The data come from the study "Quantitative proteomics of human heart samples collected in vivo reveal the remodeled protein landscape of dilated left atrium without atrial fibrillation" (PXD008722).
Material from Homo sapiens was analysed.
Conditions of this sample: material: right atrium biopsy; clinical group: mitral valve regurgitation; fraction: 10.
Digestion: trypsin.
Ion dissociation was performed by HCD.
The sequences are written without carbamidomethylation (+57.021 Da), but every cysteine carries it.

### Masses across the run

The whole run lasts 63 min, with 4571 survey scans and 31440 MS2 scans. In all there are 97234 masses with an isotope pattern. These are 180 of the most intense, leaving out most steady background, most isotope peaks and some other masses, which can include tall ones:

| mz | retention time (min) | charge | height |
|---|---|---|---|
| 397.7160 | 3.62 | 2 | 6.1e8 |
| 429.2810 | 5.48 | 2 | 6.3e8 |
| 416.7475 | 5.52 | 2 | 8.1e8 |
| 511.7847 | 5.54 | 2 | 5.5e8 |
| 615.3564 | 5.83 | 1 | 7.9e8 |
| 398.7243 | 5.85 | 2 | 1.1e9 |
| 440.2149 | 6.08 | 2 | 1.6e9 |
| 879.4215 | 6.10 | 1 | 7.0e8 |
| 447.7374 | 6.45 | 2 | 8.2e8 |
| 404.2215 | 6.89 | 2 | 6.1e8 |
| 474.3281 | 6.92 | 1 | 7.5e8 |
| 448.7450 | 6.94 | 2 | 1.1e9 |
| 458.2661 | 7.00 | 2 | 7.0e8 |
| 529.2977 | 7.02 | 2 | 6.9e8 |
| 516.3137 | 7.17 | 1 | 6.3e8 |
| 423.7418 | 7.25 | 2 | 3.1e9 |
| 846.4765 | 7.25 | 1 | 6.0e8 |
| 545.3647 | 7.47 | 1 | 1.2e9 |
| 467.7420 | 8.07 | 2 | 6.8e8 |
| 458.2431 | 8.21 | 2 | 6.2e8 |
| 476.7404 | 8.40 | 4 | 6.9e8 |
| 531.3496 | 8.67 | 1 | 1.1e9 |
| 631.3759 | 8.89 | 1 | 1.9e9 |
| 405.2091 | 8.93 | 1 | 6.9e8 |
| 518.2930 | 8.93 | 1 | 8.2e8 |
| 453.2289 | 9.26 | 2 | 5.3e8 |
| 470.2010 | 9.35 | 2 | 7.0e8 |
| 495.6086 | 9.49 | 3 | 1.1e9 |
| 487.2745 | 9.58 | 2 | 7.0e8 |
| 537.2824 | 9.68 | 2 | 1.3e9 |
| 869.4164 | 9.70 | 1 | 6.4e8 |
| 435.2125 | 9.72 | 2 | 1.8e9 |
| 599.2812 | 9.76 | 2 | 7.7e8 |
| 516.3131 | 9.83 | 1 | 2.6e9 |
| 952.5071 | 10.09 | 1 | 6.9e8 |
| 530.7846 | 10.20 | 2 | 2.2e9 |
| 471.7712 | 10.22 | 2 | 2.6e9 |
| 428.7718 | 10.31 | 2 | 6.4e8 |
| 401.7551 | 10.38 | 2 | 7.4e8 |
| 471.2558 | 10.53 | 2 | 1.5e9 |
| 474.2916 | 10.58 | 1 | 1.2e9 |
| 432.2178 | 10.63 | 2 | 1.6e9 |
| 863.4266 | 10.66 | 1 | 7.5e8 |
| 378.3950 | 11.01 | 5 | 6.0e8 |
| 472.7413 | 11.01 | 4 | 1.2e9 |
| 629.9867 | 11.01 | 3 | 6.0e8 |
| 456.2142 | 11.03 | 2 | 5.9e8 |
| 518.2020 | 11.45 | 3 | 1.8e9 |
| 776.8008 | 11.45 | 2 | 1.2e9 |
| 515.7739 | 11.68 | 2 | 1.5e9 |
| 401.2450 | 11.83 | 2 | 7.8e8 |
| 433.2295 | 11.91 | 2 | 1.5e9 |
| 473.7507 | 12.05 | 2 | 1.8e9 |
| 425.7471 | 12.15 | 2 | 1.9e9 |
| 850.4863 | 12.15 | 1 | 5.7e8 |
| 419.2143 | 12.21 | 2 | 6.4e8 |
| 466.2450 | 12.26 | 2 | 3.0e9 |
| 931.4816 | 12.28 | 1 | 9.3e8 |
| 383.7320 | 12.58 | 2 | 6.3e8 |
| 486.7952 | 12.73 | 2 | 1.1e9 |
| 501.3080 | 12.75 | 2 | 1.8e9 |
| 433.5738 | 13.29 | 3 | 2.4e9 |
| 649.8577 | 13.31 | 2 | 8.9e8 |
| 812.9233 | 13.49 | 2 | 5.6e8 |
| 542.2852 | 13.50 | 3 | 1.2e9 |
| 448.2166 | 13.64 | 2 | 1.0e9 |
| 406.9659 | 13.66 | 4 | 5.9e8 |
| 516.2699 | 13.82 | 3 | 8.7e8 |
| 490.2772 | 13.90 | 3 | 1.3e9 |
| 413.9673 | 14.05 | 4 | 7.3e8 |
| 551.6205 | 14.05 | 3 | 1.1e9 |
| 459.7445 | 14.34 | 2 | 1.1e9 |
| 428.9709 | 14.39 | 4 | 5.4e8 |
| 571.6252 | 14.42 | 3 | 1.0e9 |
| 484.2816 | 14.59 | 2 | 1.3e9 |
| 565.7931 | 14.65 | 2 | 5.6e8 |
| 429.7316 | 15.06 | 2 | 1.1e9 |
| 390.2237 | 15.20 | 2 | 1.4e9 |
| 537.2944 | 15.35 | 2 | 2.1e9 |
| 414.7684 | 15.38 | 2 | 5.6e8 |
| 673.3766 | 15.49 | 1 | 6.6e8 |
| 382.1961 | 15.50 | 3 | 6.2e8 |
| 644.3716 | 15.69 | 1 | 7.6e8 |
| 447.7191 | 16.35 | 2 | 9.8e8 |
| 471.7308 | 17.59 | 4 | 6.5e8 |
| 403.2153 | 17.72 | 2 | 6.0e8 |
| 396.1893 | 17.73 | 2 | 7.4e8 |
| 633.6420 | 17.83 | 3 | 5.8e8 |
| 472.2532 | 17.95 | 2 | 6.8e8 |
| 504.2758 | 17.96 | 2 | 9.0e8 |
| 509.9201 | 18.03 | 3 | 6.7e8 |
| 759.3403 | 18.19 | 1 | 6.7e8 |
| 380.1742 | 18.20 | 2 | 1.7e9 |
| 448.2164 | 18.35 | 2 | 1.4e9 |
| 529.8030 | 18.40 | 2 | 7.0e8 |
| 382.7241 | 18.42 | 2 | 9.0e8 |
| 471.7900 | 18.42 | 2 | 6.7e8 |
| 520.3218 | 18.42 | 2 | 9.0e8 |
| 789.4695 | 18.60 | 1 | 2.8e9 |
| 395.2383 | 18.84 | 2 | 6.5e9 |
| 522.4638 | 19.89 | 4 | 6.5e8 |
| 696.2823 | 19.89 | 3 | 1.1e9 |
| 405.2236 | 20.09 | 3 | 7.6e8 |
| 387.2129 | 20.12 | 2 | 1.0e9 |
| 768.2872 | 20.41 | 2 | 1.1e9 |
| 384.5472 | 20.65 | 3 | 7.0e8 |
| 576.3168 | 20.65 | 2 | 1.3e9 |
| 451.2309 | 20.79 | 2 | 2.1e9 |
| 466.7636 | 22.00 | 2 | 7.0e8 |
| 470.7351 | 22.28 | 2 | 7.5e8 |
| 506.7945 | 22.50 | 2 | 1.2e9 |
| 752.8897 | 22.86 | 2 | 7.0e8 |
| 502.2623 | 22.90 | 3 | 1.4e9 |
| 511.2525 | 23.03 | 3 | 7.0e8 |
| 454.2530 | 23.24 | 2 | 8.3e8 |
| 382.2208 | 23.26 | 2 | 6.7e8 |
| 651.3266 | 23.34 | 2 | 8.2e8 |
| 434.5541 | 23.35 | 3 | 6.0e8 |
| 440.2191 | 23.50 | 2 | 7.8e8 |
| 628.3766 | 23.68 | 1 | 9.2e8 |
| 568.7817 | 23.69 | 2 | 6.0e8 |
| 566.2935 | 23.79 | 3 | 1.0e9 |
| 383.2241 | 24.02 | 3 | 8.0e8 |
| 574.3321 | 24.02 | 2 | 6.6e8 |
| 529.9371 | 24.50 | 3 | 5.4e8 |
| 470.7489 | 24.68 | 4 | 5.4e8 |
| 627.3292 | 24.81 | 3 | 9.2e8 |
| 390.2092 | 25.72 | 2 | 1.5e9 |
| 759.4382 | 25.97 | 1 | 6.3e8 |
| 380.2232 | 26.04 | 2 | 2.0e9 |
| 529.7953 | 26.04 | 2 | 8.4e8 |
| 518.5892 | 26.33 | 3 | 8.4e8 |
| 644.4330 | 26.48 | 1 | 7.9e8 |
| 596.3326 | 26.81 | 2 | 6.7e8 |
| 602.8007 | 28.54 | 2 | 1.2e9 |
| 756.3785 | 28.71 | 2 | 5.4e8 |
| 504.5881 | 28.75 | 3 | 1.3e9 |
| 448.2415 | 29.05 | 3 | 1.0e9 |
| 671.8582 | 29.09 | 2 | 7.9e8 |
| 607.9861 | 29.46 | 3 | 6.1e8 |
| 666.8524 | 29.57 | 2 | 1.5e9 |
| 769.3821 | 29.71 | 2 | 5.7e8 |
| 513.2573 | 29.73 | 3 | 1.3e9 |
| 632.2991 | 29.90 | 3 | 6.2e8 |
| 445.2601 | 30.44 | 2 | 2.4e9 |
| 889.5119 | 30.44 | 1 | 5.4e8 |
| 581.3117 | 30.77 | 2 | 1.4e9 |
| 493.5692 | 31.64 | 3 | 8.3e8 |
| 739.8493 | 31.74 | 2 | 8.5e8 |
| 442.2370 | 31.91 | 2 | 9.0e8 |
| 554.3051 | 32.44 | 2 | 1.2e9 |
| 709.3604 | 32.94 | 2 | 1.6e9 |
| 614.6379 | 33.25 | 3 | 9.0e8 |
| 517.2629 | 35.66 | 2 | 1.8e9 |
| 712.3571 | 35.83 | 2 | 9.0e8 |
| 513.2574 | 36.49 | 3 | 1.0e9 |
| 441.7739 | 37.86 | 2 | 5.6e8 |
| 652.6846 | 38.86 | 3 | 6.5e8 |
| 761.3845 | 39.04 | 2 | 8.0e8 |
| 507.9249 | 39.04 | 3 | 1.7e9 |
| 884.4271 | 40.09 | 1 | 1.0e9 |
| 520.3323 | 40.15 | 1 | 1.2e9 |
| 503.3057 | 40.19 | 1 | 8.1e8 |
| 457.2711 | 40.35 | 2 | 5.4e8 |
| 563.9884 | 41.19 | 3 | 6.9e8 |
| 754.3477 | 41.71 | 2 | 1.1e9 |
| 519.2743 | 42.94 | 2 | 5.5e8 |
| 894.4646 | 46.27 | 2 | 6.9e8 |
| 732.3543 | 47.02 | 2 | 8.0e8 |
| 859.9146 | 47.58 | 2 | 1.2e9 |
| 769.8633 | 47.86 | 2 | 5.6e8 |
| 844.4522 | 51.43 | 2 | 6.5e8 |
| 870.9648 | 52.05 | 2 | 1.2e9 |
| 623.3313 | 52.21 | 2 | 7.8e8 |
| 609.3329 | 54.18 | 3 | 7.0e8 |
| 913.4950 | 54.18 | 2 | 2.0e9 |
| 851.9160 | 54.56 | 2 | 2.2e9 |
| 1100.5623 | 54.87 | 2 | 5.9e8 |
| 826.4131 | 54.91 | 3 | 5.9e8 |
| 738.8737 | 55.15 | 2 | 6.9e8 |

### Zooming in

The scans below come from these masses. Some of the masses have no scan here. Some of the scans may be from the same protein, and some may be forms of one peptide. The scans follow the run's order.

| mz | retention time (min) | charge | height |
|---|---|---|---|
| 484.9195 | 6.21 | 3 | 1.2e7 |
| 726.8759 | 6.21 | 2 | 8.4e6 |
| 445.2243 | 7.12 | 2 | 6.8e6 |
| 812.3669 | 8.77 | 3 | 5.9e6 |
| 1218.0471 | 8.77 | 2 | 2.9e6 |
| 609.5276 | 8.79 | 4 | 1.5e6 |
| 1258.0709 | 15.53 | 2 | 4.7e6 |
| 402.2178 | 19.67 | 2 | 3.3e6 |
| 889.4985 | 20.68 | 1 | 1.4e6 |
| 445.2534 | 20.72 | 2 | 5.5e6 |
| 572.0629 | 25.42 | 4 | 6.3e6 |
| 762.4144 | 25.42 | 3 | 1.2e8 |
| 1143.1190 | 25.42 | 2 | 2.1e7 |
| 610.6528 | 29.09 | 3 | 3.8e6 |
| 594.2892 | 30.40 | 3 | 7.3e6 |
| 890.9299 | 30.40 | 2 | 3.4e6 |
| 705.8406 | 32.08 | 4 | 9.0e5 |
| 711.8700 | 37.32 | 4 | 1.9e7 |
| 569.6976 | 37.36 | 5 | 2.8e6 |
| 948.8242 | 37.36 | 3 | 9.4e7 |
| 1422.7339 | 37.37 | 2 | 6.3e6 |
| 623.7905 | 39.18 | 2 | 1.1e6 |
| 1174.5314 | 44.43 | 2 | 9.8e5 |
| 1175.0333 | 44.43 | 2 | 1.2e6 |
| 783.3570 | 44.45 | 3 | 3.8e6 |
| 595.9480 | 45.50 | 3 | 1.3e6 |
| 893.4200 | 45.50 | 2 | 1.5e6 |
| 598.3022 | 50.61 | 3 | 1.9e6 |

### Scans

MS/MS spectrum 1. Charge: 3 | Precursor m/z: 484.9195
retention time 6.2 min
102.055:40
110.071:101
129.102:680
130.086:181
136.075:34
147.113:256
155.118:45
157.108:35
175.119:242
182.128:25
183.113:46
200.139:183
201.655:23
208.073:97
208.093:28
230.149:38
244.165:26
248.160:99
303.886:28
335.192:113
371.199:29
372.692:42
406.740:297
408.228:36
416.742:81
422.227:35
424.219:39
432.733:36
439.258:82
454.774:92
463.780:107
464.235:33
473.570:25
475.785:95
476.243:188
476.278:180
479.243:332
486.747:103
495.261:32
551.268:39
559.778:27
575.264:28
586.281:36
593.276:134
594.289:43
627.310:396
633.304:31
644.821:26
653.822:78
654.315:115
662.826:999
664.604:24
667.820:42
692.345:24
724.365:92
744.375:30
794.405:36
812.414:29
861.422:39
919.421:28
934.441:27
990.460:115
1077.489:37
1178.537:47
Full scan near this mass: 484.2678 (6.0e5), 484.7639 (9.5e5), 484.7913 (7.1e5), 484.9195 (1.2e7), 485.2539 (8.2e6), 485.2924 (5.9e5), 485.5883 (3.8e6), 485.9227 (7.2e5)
Ranking:
- KAYRNQVEESTK [firm]
Assigned peaks:
147.113,y(1)
248.160,y(2)
335.192,y(3)
464.235,y(4)
593.276,y(5)
692.345,y(6)
934.441,y(8)
627.310,y(10)++
662.826,y(11)++
200.139,b(2)
495.261,b(8)++
559.778,b(9)++
653.822,b(11)++
129.102,y(1)-H2O
130.086,y(1)-NH3
230.149,y(2)-H2O
575.264,y(5)-H2O
654.315,y(11)-NH3++
182.128,b(2)-H2O
183.113,b(2)-NH3
744.375,b(6)-NH3
372.692,b(6)-NH3++
422.227,b(7)-NH3++
486.747,b(8)-NH3++
551.268,b(9)-NH3++
594.289,b(10)-H2O++
644.821,b(11)-H2O++
479.243,parent-NH3+++
102.055,immonium E
136.075,immonium Y

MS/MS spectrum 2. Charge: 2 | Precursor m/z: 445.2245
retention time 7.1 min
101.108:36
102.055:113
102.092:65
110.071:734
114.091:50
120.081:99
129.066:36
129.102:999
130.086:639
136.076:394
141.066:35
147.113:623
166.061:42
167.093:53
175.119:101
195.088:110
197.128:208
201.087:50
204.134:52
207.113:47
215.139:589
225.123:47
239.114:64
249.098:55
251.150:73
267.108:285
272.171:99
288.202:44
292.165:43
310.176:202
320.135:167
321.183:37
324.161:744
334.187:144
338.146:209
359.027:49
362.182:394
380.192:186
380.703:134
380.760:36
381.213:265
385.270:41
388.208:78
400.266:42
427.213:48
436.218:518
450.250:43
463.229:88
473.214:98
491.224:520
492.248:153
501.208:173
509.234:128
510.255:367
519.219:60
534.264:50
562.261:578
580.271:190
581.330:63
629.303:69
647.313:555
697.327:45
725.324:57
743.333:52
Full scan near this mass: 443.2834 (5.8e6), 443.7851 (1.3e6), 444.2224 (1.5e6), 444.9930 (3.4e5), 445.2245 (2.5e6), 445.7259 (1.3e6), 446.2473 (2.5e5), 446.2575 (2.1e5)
Ranking:
- ELHEAYK [firm]
Assigned peaks:
147.113,y(1)
310.176,y(2)
381.213,y(3)
510.255,y(4)
647.313,y(5)
324.161,y(5)++
380.703,y(6)++
380.192,b(3)
509.234,b(4)
580.271,b(5)
743.333,b(6)
129.102,y(1)-H2O
130.086,y(1)-NH3
292.165,y(2)-H2O
492.248,y(4)-H2O
629.303,y(5)-H2O
225.123,b(2)-H2O
362.182,b(3)-H2O
491.224,b(4)-H2O
562.261,b(5)-H2O
725.324,b(6)-H2O
102.055,a(1)
215.139,a(2)
436.218,parent-H2O++
201.087,EA internal
239.114,HE-CO internal
249.098,HE-H2O internal
251.150,LH internal
267.108,HE internal
320.135,HEA-H2O internal
338.146,HEA internal
501.208,HEAY internal
101.108,immonium K
110.071,immonium H
136.076,immonium Y

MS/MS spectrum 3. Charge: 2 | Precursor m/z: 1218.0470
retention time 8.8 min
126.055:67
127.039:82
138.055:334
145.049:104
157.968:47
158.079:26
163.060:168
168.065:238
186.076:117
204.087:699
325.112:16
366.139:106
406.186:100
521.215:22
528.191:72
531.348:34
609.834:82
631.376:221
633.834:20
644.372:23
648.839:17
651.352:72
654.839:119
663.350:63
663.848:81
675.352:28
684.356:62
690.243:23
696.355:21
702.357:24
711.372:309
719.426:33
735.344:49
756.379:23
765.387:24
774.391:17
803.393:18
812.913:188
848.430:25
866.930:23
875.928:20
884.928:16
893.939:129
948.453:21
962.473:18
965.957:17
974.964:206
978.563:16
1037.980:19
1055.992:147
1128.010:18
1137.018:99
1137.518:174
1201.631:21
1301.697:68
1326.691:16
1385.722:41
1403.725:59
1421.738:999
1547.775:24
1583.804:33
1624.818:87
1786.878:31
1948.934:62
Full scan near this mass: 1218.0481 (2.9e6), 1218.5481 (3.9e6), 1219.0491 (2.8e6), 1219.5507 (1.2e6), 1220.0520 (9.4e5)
Ranking:
- KKN[Glycan:HexNAc2Hex5]ITLDCAR [good]
Assigned peaks:
406.186,y(3)
521.215,y(4)
735.344,y(6)
848.430,y(7)
962.473,y(8)
138.055,HexNAc fragment
168.065,HexNAc-2H2O
186.076,HexNAc-H2O
204.087,HexNAc
366.139,HexHexNAc
528.191,Hex2HexNAc
609.834,Y0++
711.372,Y1++
812.913,Y2++
893.939,Y3++
974.964,Y4++
1055.992,Y5++
1421.738,Y1
1624.818,Y2
1786.878,Y3
1948.934,Y4

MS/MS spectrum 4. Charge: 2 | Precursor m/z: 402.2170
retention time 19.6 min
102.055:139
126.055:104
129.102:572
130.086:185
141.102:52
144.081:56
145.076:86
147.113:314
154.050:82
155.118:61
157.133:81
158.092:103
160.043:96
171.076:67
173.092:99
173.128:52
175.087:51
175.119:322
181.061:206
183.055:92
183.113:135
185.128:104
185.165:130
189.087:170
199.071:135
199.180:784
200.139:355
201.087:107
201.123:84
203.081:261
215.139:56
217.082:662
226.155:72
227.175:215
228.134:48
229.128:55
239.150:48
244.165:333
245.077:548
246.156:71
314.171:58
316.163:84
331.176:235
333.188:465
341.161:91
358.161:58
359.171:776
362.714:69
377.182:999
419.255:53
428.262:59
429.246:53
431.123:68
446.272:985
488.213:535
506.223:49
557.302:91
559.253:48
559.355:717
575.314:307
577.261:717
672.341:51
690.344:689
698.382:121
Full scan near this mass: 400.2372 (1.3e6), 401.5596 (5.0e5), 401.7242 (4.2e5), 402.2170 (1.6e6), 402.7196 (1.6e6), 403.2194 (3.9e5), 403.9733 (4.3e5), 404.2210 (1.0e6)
Ranking:
- DELLSAR [firm]
Assigned peaks:
175.119,y(1)
246.156,y(2)
333.188,y(3)
446.272,y(4)
559.355,y(5)
245.077,b(2)
358.161,b(3)
158.092,y(1)-NH3
229.128,y(2)-NH3
316.163,y(3)-NH3
428.262,y(4)-H2O
429.246,y(4)-NH3
217.082,a(2)
102.055,immonium E

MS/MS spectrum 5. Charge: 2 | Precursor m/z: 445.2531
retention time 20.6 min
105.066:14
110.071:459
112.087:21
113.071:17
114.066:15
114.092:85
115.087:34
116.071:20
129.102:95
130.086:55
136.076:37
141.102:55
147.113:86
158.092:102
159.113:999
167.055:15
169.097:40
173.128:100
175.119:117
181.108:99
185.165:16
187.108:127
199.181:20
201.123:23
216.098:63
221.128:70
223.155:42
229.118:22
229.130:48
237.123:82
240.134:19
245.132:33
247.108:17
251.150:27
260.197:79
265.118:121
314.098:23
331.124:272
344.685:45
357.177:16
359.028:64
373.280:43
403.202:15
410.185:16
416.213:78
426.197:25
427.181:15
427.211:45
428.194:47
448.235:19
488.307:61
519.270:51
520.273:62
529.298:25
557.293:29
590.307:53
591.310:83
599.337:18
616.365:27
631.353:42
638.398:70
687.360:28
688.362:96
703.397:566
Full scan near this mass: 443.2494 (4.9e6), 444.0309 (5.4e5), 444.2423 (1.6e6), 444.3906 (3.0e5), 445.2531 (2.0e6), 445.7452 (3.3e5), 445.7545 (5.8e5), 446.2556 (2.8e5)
Ranking:
- SVSQDLIK [firm]
Assigned peaks:
147.113,y(1)
260.197,y(2)
373.280,y(3)
488.307,y(4)
616.365,y(5)
703.397,y(6)
187.108,b(2)
129.102,y(1)-H2O
130.086,y(1)-NH3
599.337,y(5)-NH3
169.097,b(2)-H2O
159.113,a(2)
201.123,DL-CO internal
216.098,SQ internal
229.118,DL internal
331.124,SQD internal
357.177,QDL internal

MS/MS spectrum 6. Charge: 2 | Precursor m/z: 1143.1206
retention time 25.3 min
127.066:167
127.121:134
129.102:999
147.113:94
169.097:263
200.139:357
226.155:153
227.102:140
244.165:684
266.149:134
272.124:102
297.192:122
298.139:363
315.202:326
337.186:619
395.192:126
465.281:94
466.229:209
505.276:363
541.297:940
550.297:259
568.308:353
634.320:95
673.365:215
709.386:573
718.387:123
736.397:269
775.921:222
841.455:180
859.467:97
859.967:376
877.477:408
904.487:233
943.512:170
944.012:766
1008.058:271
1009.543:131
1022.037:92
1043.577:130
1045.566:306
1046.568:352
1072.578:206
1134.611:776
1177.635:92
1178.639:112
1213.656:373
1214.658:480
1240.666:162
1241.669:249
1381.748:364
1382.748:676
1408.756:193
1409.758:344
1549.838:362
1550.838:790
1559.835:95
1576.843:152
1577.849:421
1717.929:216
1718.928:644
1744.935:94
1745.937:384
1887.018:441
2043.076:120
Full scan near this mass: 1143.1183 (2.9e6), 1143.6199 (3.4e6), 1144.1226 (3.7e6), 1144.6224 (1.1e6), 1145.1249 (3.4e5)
Ranking:
- EAAKPAPAPAPAPAPAPAPAPEAPK [firm]
Assigned peaks:
147.113,y(1)
244.165,y(2)
315.202,y(3)
541.297,y(5)
709.386,y(7)
877.477,y(9)
1045.566,y(11)
1213.656,y(13)
1381.748,y(15)
1549.838,y(17)
1717.929,y(19)
859.467,y(19)++
943.512,y(21)++
272.124,b(3)
568.308,b(6)
736.397,b(8)
904.487,b(10)
1072.578,b(12)
1240.666,b(14)
1408.756,b(16)
1576.843,b(18)
1744.935,b(20)
129.102,y(1)-H2O
226.155,y(2)-H2O
297.192,y(3)-H2O
550.297,b(6)-H2O
718.387,b(8)-H2O
1134.611,parent-NH3++
169.097,PA internal
200.139,AK internal
227.102,PE internal
266.149,PAP internal
298.139,APE internal
337.186,PAPA internal
395.192,PAPE internal
466.229,PAPEA internal
505.276,PAPAPA internal
1046.568,y(11) isotope
1214.658,y(13) isotope

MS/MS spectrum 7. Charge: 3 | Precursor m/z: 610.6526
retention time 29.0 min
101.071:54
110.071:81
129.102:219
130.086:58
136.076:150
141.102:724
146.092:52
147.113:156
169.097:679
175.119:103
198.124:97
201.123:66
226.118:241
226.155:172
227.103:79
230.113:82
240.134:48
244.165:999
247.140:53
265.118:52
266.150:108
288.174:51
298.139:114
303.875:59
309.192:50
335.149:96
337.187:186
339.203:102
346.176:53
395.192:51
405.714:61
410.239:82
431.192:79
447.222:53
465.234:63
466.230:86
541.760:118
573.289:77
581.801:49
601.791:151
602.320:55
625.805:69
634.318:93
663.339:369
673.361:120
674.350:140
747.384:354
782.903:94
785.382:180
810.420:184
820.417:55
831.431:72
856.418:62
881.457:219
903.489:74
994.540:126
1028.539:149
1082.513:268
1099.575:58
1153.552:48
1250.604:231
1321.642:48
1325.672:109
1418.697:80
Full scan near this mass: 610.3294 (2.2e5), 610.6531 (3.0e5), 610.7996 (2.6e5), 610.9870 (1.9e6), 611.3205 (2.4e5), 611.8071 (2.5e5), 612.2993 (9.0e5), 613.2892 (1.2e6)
Ranking:
- PAPAPAPEAPKEPAFDPK [firm]
Assigned peaks:
147.113,y(1)
244.165,y(2)
674.350,y(6)
1028.539,y(9)
1099.575,y(10)
1325.672,y(12)
663.339,y(12)++
747.384,y(14)++
782.903,y(15)++
831.431,y(16)++
169.097,b(2)
266.150,b(3)
337.187,b(4)
129.102,y(1)-H2O
130.086,y(1)-NH3
226.155,y(2)-H2O
785.382,y(7)-H2O
881.457,b(10)-H2O
141.102,a(2)
309.192,a(4)
227.103,PE internal
240.134,APA internal
298.139,APE internal
395.192,PAPE internal
431.192,PAFD internal
466.230,PAPEA internal

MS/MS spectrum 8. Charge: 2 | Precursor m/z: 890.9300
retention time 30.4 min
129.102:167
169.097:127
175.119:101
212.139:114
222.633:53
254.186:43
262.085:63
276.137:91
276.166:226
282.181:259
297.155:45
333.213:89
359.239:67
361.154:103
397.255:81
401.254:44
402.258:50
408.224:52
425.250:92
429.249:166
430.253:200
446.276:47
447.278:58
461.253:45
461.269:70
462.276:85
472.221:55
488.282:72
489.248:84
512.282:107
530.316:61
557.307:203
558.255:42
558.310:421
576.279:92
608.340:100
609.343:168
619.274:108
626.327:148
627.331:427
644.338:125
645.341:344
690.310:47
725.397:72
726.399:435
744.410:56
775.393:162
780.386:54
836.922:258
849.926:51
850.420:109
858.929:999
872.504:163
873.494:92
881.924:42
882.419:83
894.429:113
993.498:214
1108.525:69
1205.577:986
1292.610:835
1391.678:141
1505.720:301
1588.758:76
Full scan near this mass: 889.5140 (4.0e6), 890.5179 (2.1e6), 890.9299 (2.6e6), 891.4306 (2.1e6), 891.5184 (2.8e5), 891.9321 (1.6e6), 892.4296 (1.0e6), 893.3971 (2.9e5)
Ranking:
- KM[Oxidation]NVSPDVNYEELAR [firm]
Assigned peaks:
175.119,y(1)
359.239,y(3)
488.282,y(4)
780.386,y(6)
894.429,y(7)
993.498,y(8)
1108.525,y(9)
1205.577,y(10)
1292.610,y(11)
1391.678,y(12)
1505.720,y(13)
276.137,b(2)
489.248,b(4)
576.279,b(5)
1588.758,y(14)-CH4SO
212.139,b(2)-CH4SO
425.250,b(4)-CH4SO
472.221,b(4)-NH3
512.282,b(5)-CH4SO
461.253,a(4)
858.929,parent-CH4SO++
881.924,parent-H2O++
882.419,parent-NH3++
361.154,M[Oxidation]NV internal

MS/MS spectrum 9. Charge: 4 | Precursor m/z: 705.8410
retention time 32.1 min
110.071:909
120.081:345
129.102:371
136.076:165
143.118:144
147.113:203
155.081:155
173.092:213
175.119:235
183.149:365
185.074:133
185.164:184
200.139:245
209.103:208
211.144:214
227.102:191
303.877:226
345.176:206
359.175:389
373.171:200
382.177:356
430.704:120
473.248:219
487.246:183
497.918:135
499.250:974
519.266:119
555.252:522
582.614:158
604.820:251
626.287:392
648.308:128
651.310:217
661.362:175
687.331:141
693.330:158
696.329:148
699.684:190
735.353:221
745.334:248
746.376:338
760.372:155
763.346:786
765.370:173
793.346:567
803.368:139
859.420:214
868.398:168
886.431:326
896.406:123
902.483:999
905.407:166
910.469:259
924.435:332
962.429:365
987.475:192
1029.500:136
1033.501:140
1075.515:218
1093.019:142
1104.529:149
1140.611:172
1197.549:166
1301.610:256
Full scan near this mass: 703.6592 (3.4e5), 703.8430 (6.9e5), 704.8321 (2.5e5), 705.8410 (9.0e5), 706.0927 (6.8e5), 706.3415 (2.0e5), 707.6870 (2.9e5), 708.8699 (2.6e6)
Ranking:
- REGPDAHPILAAD[Dehydrated]GHPELGPDGHPGPGTA [speculative]
Assigned peaks:
345.176,y(4)
499.250,y(6)
693.330,y(8)
905.407,y(10)
962.429,y(11)
1075.515,y(12)
1301.610,y(14)
651.310,y(14)++
924.435,y(20)++
1029.500,y(22)++
555.252,b(5)
626.287,b(6)
763.346,b(7)
382.177,b(7)++
430.704,b(8)++
487.246,b(9)++
760.372,b(15)++
582.614,b(17)+++
1093.019,b(22)++
173.092,y(2)-H2O
745.334,b(7)-H2O
373.171,b(7)-H2O++
735.353,a(7)
155.081,GP internal
183.149,PI-CO internal
209.103,AH internal
211.144,PI internal
227.102,PE internal
110.071,immonium H

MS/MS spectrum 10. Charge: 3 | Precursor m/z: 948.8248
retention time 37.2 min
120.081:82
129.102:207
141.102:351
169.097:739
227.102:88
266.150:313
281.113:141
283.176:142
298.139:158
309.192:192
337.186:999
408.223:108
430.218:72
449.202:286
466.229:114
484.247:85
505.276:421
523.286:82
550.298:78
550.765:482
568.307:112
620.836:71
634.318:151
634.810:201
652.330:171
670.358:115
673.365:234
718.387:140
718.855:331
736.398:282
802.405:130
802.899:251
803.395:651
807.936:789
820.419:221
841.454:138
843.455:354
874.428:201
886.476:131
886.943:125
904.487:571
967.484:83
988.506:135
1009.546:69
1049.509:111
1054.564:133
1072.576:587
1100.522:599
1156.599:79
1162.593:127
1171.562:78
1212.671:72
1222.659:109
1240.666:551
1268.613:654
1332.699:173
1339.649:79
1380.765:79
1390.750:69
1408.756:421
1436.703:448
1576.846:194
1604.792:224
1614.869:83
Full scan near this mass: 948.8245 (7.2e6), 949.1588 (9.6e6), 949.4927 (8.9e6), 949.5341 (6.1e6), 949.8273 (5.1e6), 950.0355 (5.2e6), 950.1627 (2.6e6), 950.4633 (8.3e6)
Against scan 6, this peptide measures about 559.23 Da heavier. Recurring here: that scan's b(6), b(8), b(10), b(12), b(14), b(16) and b(18). Moved by the same mass: that scan's y(2) to 803.395 (y(7) here), y(3) to 874.428 (y(8) here), y(5) to 1100.522 (y(10) here), y(7) to 1268.613 (y(12) here), y(9) to 1436.703 (y(14) here).
Ranking:
- EAAKPAPAPAPAPAPAPAPAPEAPKEPAFD [good]
Assigned peaks:
281.113,y(2)
449.202,y(4)
803.395,y(7)
874.428,y(8)
1100.522,y(10)
550.765,y(10)++
1171.562,y(11)
1268.613,y(12)
634.810,y(12)++
1339.649,y(13)
1436.703,y(14)
718.855,y(14)++
1604.792,y(16)
802.899,y(16)++
886.943,y(18)++
568.307,b(6)
736.398,b(8)
904.487,b(10)
1072.576,b(12)
1240.666,b(14)
620.836,b(14)++
1408.756,b(16)
1576.846,b(18)
550.298,b(6)-H2O
718.387,b(8)-H2O
408.223,b(9)-H2O++
886.476,b(10)-H2O
1054.564,b(12)-H2O
1222.659,b(14)-H2O
1390.750,b(16)-H2O
1212.671,a(14)
1380.765,a(16)
141.102,PA-CO internal
169.097,PA internal
227.102,PE internal
266.150,PAP internal
298.139,APE internal
337.186,PAPA internal
466.229,PAPEA internal
505.276,PAPAPA internal
523.286,PEAPK internal
652.330,PEAPKE internal
670.358,PKEPAF internal
120.081,immonium F

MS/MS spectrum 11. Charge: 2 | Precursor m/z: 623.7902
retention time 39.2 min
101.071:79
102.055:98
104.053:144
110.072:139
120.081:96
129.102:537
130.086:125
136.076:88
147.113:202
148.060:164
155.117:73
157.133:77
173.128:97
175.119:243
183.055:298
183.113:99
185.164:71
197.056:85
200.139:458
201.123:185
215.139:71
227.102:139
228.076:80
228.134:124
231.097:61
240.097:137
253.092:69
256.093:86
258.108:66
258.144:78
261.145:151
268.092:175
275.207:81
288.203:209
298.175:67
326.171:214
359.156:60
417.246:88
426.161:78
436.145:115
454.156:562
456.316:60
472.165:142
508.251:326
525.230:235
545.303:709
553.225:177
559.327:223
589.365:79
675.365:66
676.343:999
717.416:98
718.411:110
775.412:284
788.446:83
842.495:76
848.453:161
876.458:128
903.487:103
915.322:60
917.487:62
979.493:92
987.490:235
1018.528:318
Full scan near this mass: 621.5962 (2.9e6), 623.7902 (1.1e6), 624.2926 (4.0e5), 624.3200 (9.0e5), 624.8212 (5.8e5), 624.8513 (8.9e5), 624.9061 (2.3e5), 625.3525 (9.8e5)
Ranking:
- ESN[Ammonia-loss]GTVMGAELR [fair]
Assigned peaks:
175.119,y(1)
288.203,y(2)
417.246,y(3)
545.303,y(5)
676.343,y(6)
775.412,y(7)
876.458,y(8)
472.165,b(5)
454.156,b(5)-H2O
553.225,b(6)-H2O
102.055,a(1)
240.097,GAE-H2O internal
256.093,N[Ammonia-loss]GT internal
258.108,GAE internal
258.144,GTV internal
104.053,immonium M

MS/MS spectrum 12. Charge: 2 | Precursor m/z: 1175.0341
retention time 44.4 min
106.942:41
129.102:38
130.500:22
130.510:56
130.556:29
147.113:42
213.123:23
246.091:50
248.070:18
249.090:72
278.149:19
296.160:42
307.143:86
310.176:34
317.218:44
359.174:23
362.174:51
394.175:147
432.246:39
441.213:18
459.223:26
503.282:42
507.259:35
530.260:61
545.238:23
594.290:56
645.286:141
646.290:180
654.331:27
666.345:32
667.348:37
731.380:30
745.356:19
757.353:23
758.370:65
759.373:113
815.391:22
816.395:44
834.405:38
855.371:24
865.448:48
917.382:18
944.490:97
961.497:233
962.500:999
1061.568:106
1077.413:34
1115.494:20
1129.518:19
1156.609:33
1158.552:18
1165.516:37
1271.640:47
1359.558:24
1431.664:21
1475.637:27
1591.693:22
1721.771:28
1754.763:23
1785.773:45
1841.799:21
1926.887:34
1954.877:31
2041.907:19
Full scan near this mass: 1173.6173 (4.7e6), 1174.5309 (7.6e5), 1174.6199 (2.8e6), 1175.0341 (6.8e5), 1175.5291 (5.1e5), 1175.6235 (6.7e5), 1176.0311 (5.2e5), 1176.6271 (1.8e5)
Ranking:
- MNLSAIQDREICCYSISCK at M+1 [firm]
Assigned peaks:
147.113,y(1)
307.143,y(2)
394.175,y(3)
507.259,y(4)
594.290,y(5)
757.353,y(6)
917.382,y(7)
1077.413,y(8)
1475.637,y(11)
246.091,b(2)
359.174,b(3)
1158.552,b(10)
1271.640,b(11)
1431.664,b(12)
1591.693,b(13)
1754.763,b(14)
1841.799,b(15)
1954.877,b(16)
2041.907,b(17)
129.102,y(1)-H2O
1926.887,a(16)
1165.516,parent-H2O++

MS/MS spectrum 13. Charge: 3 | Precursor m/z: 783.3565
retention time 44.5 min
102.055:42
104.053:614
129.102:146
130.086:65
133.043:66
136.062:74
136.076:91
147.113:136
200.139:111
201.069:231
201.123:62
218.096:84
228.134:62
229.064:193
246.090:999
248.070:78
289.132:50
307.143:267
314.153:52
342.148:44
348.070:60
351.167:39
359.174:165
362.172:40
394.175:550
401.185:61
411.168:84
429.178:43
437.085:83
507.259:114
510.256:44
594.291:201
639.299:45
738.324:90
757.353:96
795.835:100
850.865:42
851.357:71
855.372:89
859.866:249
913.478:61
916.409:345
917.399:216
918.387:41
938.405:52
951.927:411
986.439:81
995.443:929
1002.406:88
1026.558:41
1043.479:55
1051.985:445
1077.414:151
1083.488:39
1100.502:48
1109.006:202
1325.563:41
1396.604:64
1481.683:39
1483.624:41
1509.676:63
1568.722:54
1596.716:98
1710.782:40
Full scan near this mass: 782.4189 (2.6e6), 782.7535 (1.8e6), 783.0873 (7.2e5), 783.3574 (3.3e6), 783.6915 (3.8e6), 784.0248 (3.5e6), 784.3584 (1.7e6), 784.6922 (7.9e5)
Ranking:
- MNLSAIQDREICCYSISCK [firm]
Assigned peaks:
147.113,y(1)
307.143,y(2)
394.175,y(3)
507.259,y(4)
594.291,y(5)
757.353,y(6)
1077.414,y(8)
738.324,y(11)++
795.835,y(12)++
859.866,y(13)++
916.409,y(14)++
951.927,y(15)++
995.443,y(16)++
1051.985,y(17)++
1109.006,y(18)++
246.090,b(2)
359.174,b(3)
129.102,y(1)-H2O
130.086,y(1)-NH3
289.132,y(5)-NH3++
850.865,y(13)-H2O++
851.357,y(13)-NH3++
986.439,y(16)-H2O++
1043.479,y(17)-NH3++
1100.502,y(18)-NH3++
229.064,b(2)-NH3
342.148,b(3)-NH3
429.178,b(4)-NH3
218.096,a(2)
200.139,NL-CO internal
201.123,LS internal
228.134,NL internal
248.070,SC internal
102.055,immonium E
104.053,immonium M
133.043,immonium C(cam)
136.076,immonium Y

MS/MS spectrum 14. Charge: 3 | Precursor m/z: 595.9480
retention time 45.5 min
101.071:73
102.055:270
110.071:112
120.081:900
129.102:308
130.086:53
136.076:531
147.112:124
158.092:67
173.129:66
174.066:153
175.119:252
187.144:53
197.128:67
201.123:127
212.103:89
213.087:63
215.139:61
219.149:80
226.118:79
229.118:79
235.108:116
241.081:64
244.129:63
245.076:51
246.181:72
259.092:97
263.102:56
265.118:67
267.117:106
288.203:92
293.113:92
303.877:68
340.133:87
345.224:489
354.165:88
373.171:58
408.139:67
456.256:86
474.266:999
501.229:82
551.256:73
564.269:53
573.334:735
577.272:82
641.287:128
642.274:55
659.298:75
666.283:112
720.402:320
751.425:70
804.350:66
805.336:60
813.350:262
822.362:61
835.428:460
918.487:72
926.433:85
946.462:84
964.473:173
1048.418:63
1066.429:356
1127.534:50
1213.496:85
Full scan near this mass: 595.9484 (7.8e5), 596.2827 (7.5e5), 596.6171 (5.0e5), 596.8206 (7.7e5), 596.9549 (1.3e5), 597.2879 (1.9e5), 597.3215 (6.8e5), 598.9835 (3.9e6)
Ranking:
- N[Deamidated]KEQGTYEDFVEGLR [good]
Assigned peaks:
175.119,y(1)
288.203,y(2)
345.224,y(3)
474.266,y(4)
573.334,y(5)
720.402,y(6)
835.428,y(7)
964.473,y(8)
1127.534,y(9)
564.269,y(9)++
244.129,b(2)
373.171,b(3)
501.229,b(4)
659.298,b(6)
822.362,b(7)
1066.429,b(9)
1213.496,b(10)
158.092,y(1)-NH3
456.256,y(4)-H2O
946.462,y(8)-H2O
226.118,b(2)-H2O
641.287,b(6)-H2O
642.274,b(6)-NH3
804.350,b(7)-H2O
805.336,b(7)-NH3
1048.418,b(9)-H2O
201.123,VE-CO internal
229.118,VE internal
235.108,DF-CO internal
245.076,ED internal
263.102,DF internal
265.118,TY internal
293.113,YE internal
408.139,YED internal
101.071,immonium Q
102.055,immonium E
120.081,immonium F
136.076,immonium Y

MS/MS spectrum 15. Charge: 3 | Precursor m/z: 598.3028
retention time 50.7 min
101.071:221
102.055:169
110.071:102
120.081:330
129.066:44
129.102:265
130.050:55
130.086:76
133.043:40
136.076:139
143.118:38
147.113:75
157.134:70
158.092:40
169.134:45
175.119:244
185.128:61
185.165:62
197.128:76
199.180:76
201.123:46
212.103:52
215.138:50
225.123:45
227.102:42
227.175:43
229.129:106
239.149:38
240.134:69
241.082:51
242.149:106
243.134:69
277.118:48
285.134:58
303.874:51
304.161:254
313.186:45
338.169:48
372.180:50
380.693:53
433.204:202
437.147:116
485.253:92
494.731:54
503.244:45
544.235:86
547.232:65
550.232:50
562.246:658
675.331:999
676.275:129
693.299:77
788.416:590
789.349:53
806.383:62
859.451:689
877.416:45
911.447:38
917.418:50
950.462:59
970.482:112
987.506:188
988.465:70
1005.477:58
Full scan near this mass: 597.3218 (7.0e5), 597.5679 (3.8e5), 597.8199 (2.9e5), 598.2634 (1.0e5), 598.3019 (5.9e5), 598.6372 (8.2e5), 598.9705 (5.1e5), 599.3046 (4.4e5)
Ranking:
- QKCFELQALLEEER [firm]
Assigned peaks:
175.119,y(1)
304.161,y(2)
433.204,y(3)
562.246,y(4)
675.331,y(5)
338.169,y(5)++
788.416,y(6)
859.451,y(7)
987.506,y(8)
693.299,b(5)
806.383,b(6)
1005.477,b(8)
503.244,b(8)++
158.092,y(1)-NH3
544.235,y(4)-H2O
970.482,y(8)-NH3
485.253,y(8)-H2O++
239.149,b(2)-H2O
240.134,b(2)-NH3
120.081,b(2)-H2O++
547.232,b(4)-NH3
676.275,b(5)-NH3
917.418,b(7)-NH3
494.731,b(8)-NH3++
101.071,a(1)
157.134,AL-CO internal
185.128,AL internal
199.180,LL-CO internal
215.138,EL-CO internal
225.123,EL-H2O internal
227.175,LL internal
242.149,LQ internal
243.134,EL internal
277.118,FE internal
313.186,LQA internal
437.147,CFE internal
550.232,CFEL internal
102.055,immonium E
133.043,immonium C(cam)

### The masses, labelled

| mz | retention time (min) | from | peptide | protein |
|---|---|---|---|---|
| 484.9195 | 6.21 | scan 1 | KAYRNQVEESTK | SLMAP |
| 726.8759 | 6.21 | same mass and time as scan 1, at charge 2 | KAYRNQVEESTK | SLMAP |
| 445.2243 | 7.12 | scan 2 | ELHEAYK | LIMCH1 |
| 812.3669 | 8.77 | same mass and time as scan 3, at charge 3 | KKN[Glycan:HexNAc2Hex5]ITLDCAR | ITGA7 |
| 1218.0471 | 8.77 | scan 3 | KKN[Glycan:HexNAc2Hex5]ITLDCAR | ITGA7 |
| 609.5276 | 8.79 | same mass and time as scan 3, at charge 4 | KKN[Glycan:HexNAc2Hex5]ITLDCAR | ITGA7 |
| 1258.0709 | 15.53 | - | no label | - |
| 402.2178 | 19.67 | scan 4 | DELLSAR | SLMAP |
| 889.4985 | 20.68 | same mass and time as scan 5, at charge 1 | SVSQDLIK | LIMCH1 |
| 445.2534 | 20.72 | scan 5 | SVSQDLIK | LIMCH1 |
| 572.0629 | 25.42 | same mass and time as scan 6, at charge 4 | EAAKPAPAPAPAPAPAPAPAPEAPK | MYL4 |
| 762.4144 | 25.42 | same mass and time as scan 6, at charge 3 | EAAKPAPAPAPAPAPAPAPAPEAPK | MYL4 |
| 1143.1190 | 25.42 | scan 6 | EAAKPAPAPAPAPAPAPAPAPEAPK | MYL4 |
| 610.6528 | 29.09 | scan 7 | PAPAPAPEAPKEPAFDPK | MYL4 |
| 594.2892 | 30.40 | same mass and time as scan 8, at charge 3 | KM[Oxidation]NVSPDVNYEELAR | PSMC3 |
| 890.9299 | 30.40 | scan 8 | KM[Oxidation]NVSPDVNYEELAR | PSMC3 |
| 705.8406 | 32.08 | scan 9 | REGPDAHPILAAD[Dehydrated]GHPELGPDGHPGPGTA (only a guess) | ITGA7, if the peptide is right |
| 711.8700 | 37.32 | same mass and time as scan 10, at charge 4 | EAAKPAPAPAPAPAPAPAPAPEAPKEPAFD | MYL4 |
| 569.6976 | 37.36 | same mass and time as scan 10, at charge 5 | EAAKPAPAPAPAPAPAPAPAPEAPKEPAFD | MYL4 |
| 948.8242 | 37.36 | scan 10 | EAAKPAPAPAPAPAPAPAPAPEAPKEPAFD | MYL4 |
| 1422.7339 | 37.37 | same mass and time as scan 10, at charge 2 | EAAKPAPAPAPAPAPAPAPAPEAPKEPAFD | MYL4 |
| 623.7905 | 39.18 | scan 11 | ESN[Ammonia-loss]GTVMGAELR (uncertain) | MYL4, if the peptide is right |
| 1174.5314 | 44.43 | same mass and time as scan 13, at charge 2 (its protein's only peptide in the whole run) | MNLSAIQDREICCYSISCK | ARL8B (or a close relative) (rests on one peptide) |
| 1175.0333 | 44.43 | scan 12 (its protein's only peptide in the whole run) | MNLSAIQDREICCYSISCK at M+1 | ARL8B (or a close relative) (rests on one peptide) |
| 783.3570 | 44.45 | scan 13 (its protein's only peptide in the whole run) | MNLSAIQDREICCYSISCK | ARL8B (or a close relative) (rests on one peptide) |
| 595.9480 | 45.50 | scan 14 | N[Deamidated]KEQGTYEDFVEGLR | MYL4 |
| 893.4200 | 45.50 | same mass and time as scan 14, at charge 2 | N[Deamidated]KEQGTYEDFVEGLR | MYL4 |
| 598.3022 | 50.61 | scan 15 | QKCFELQALLEEER | SLMAP |

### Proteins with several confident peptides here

- Scans 1, 4 and 15: 3 peptides of Sarcolemmal membrane-associated protein (SLMAP, Q14BN4). These scans cover residues 518-543 and 575-581 of its 828 residues.
- Scans 2 and 5: 2 peptides of LIM and calponin homology domains-containing protein 1 (LIMCH1, Q9UPQ0). These scans cover residues 377-384 and 425-431 of its 1083 residues.
- Scans 6, 7, 10 and 14: 4 peptides of Myosin light chain 4 (MYL4, P12829). These scans cover residues 11-42 and 126-140 of its 197 residues. Scan 11 may belong here too.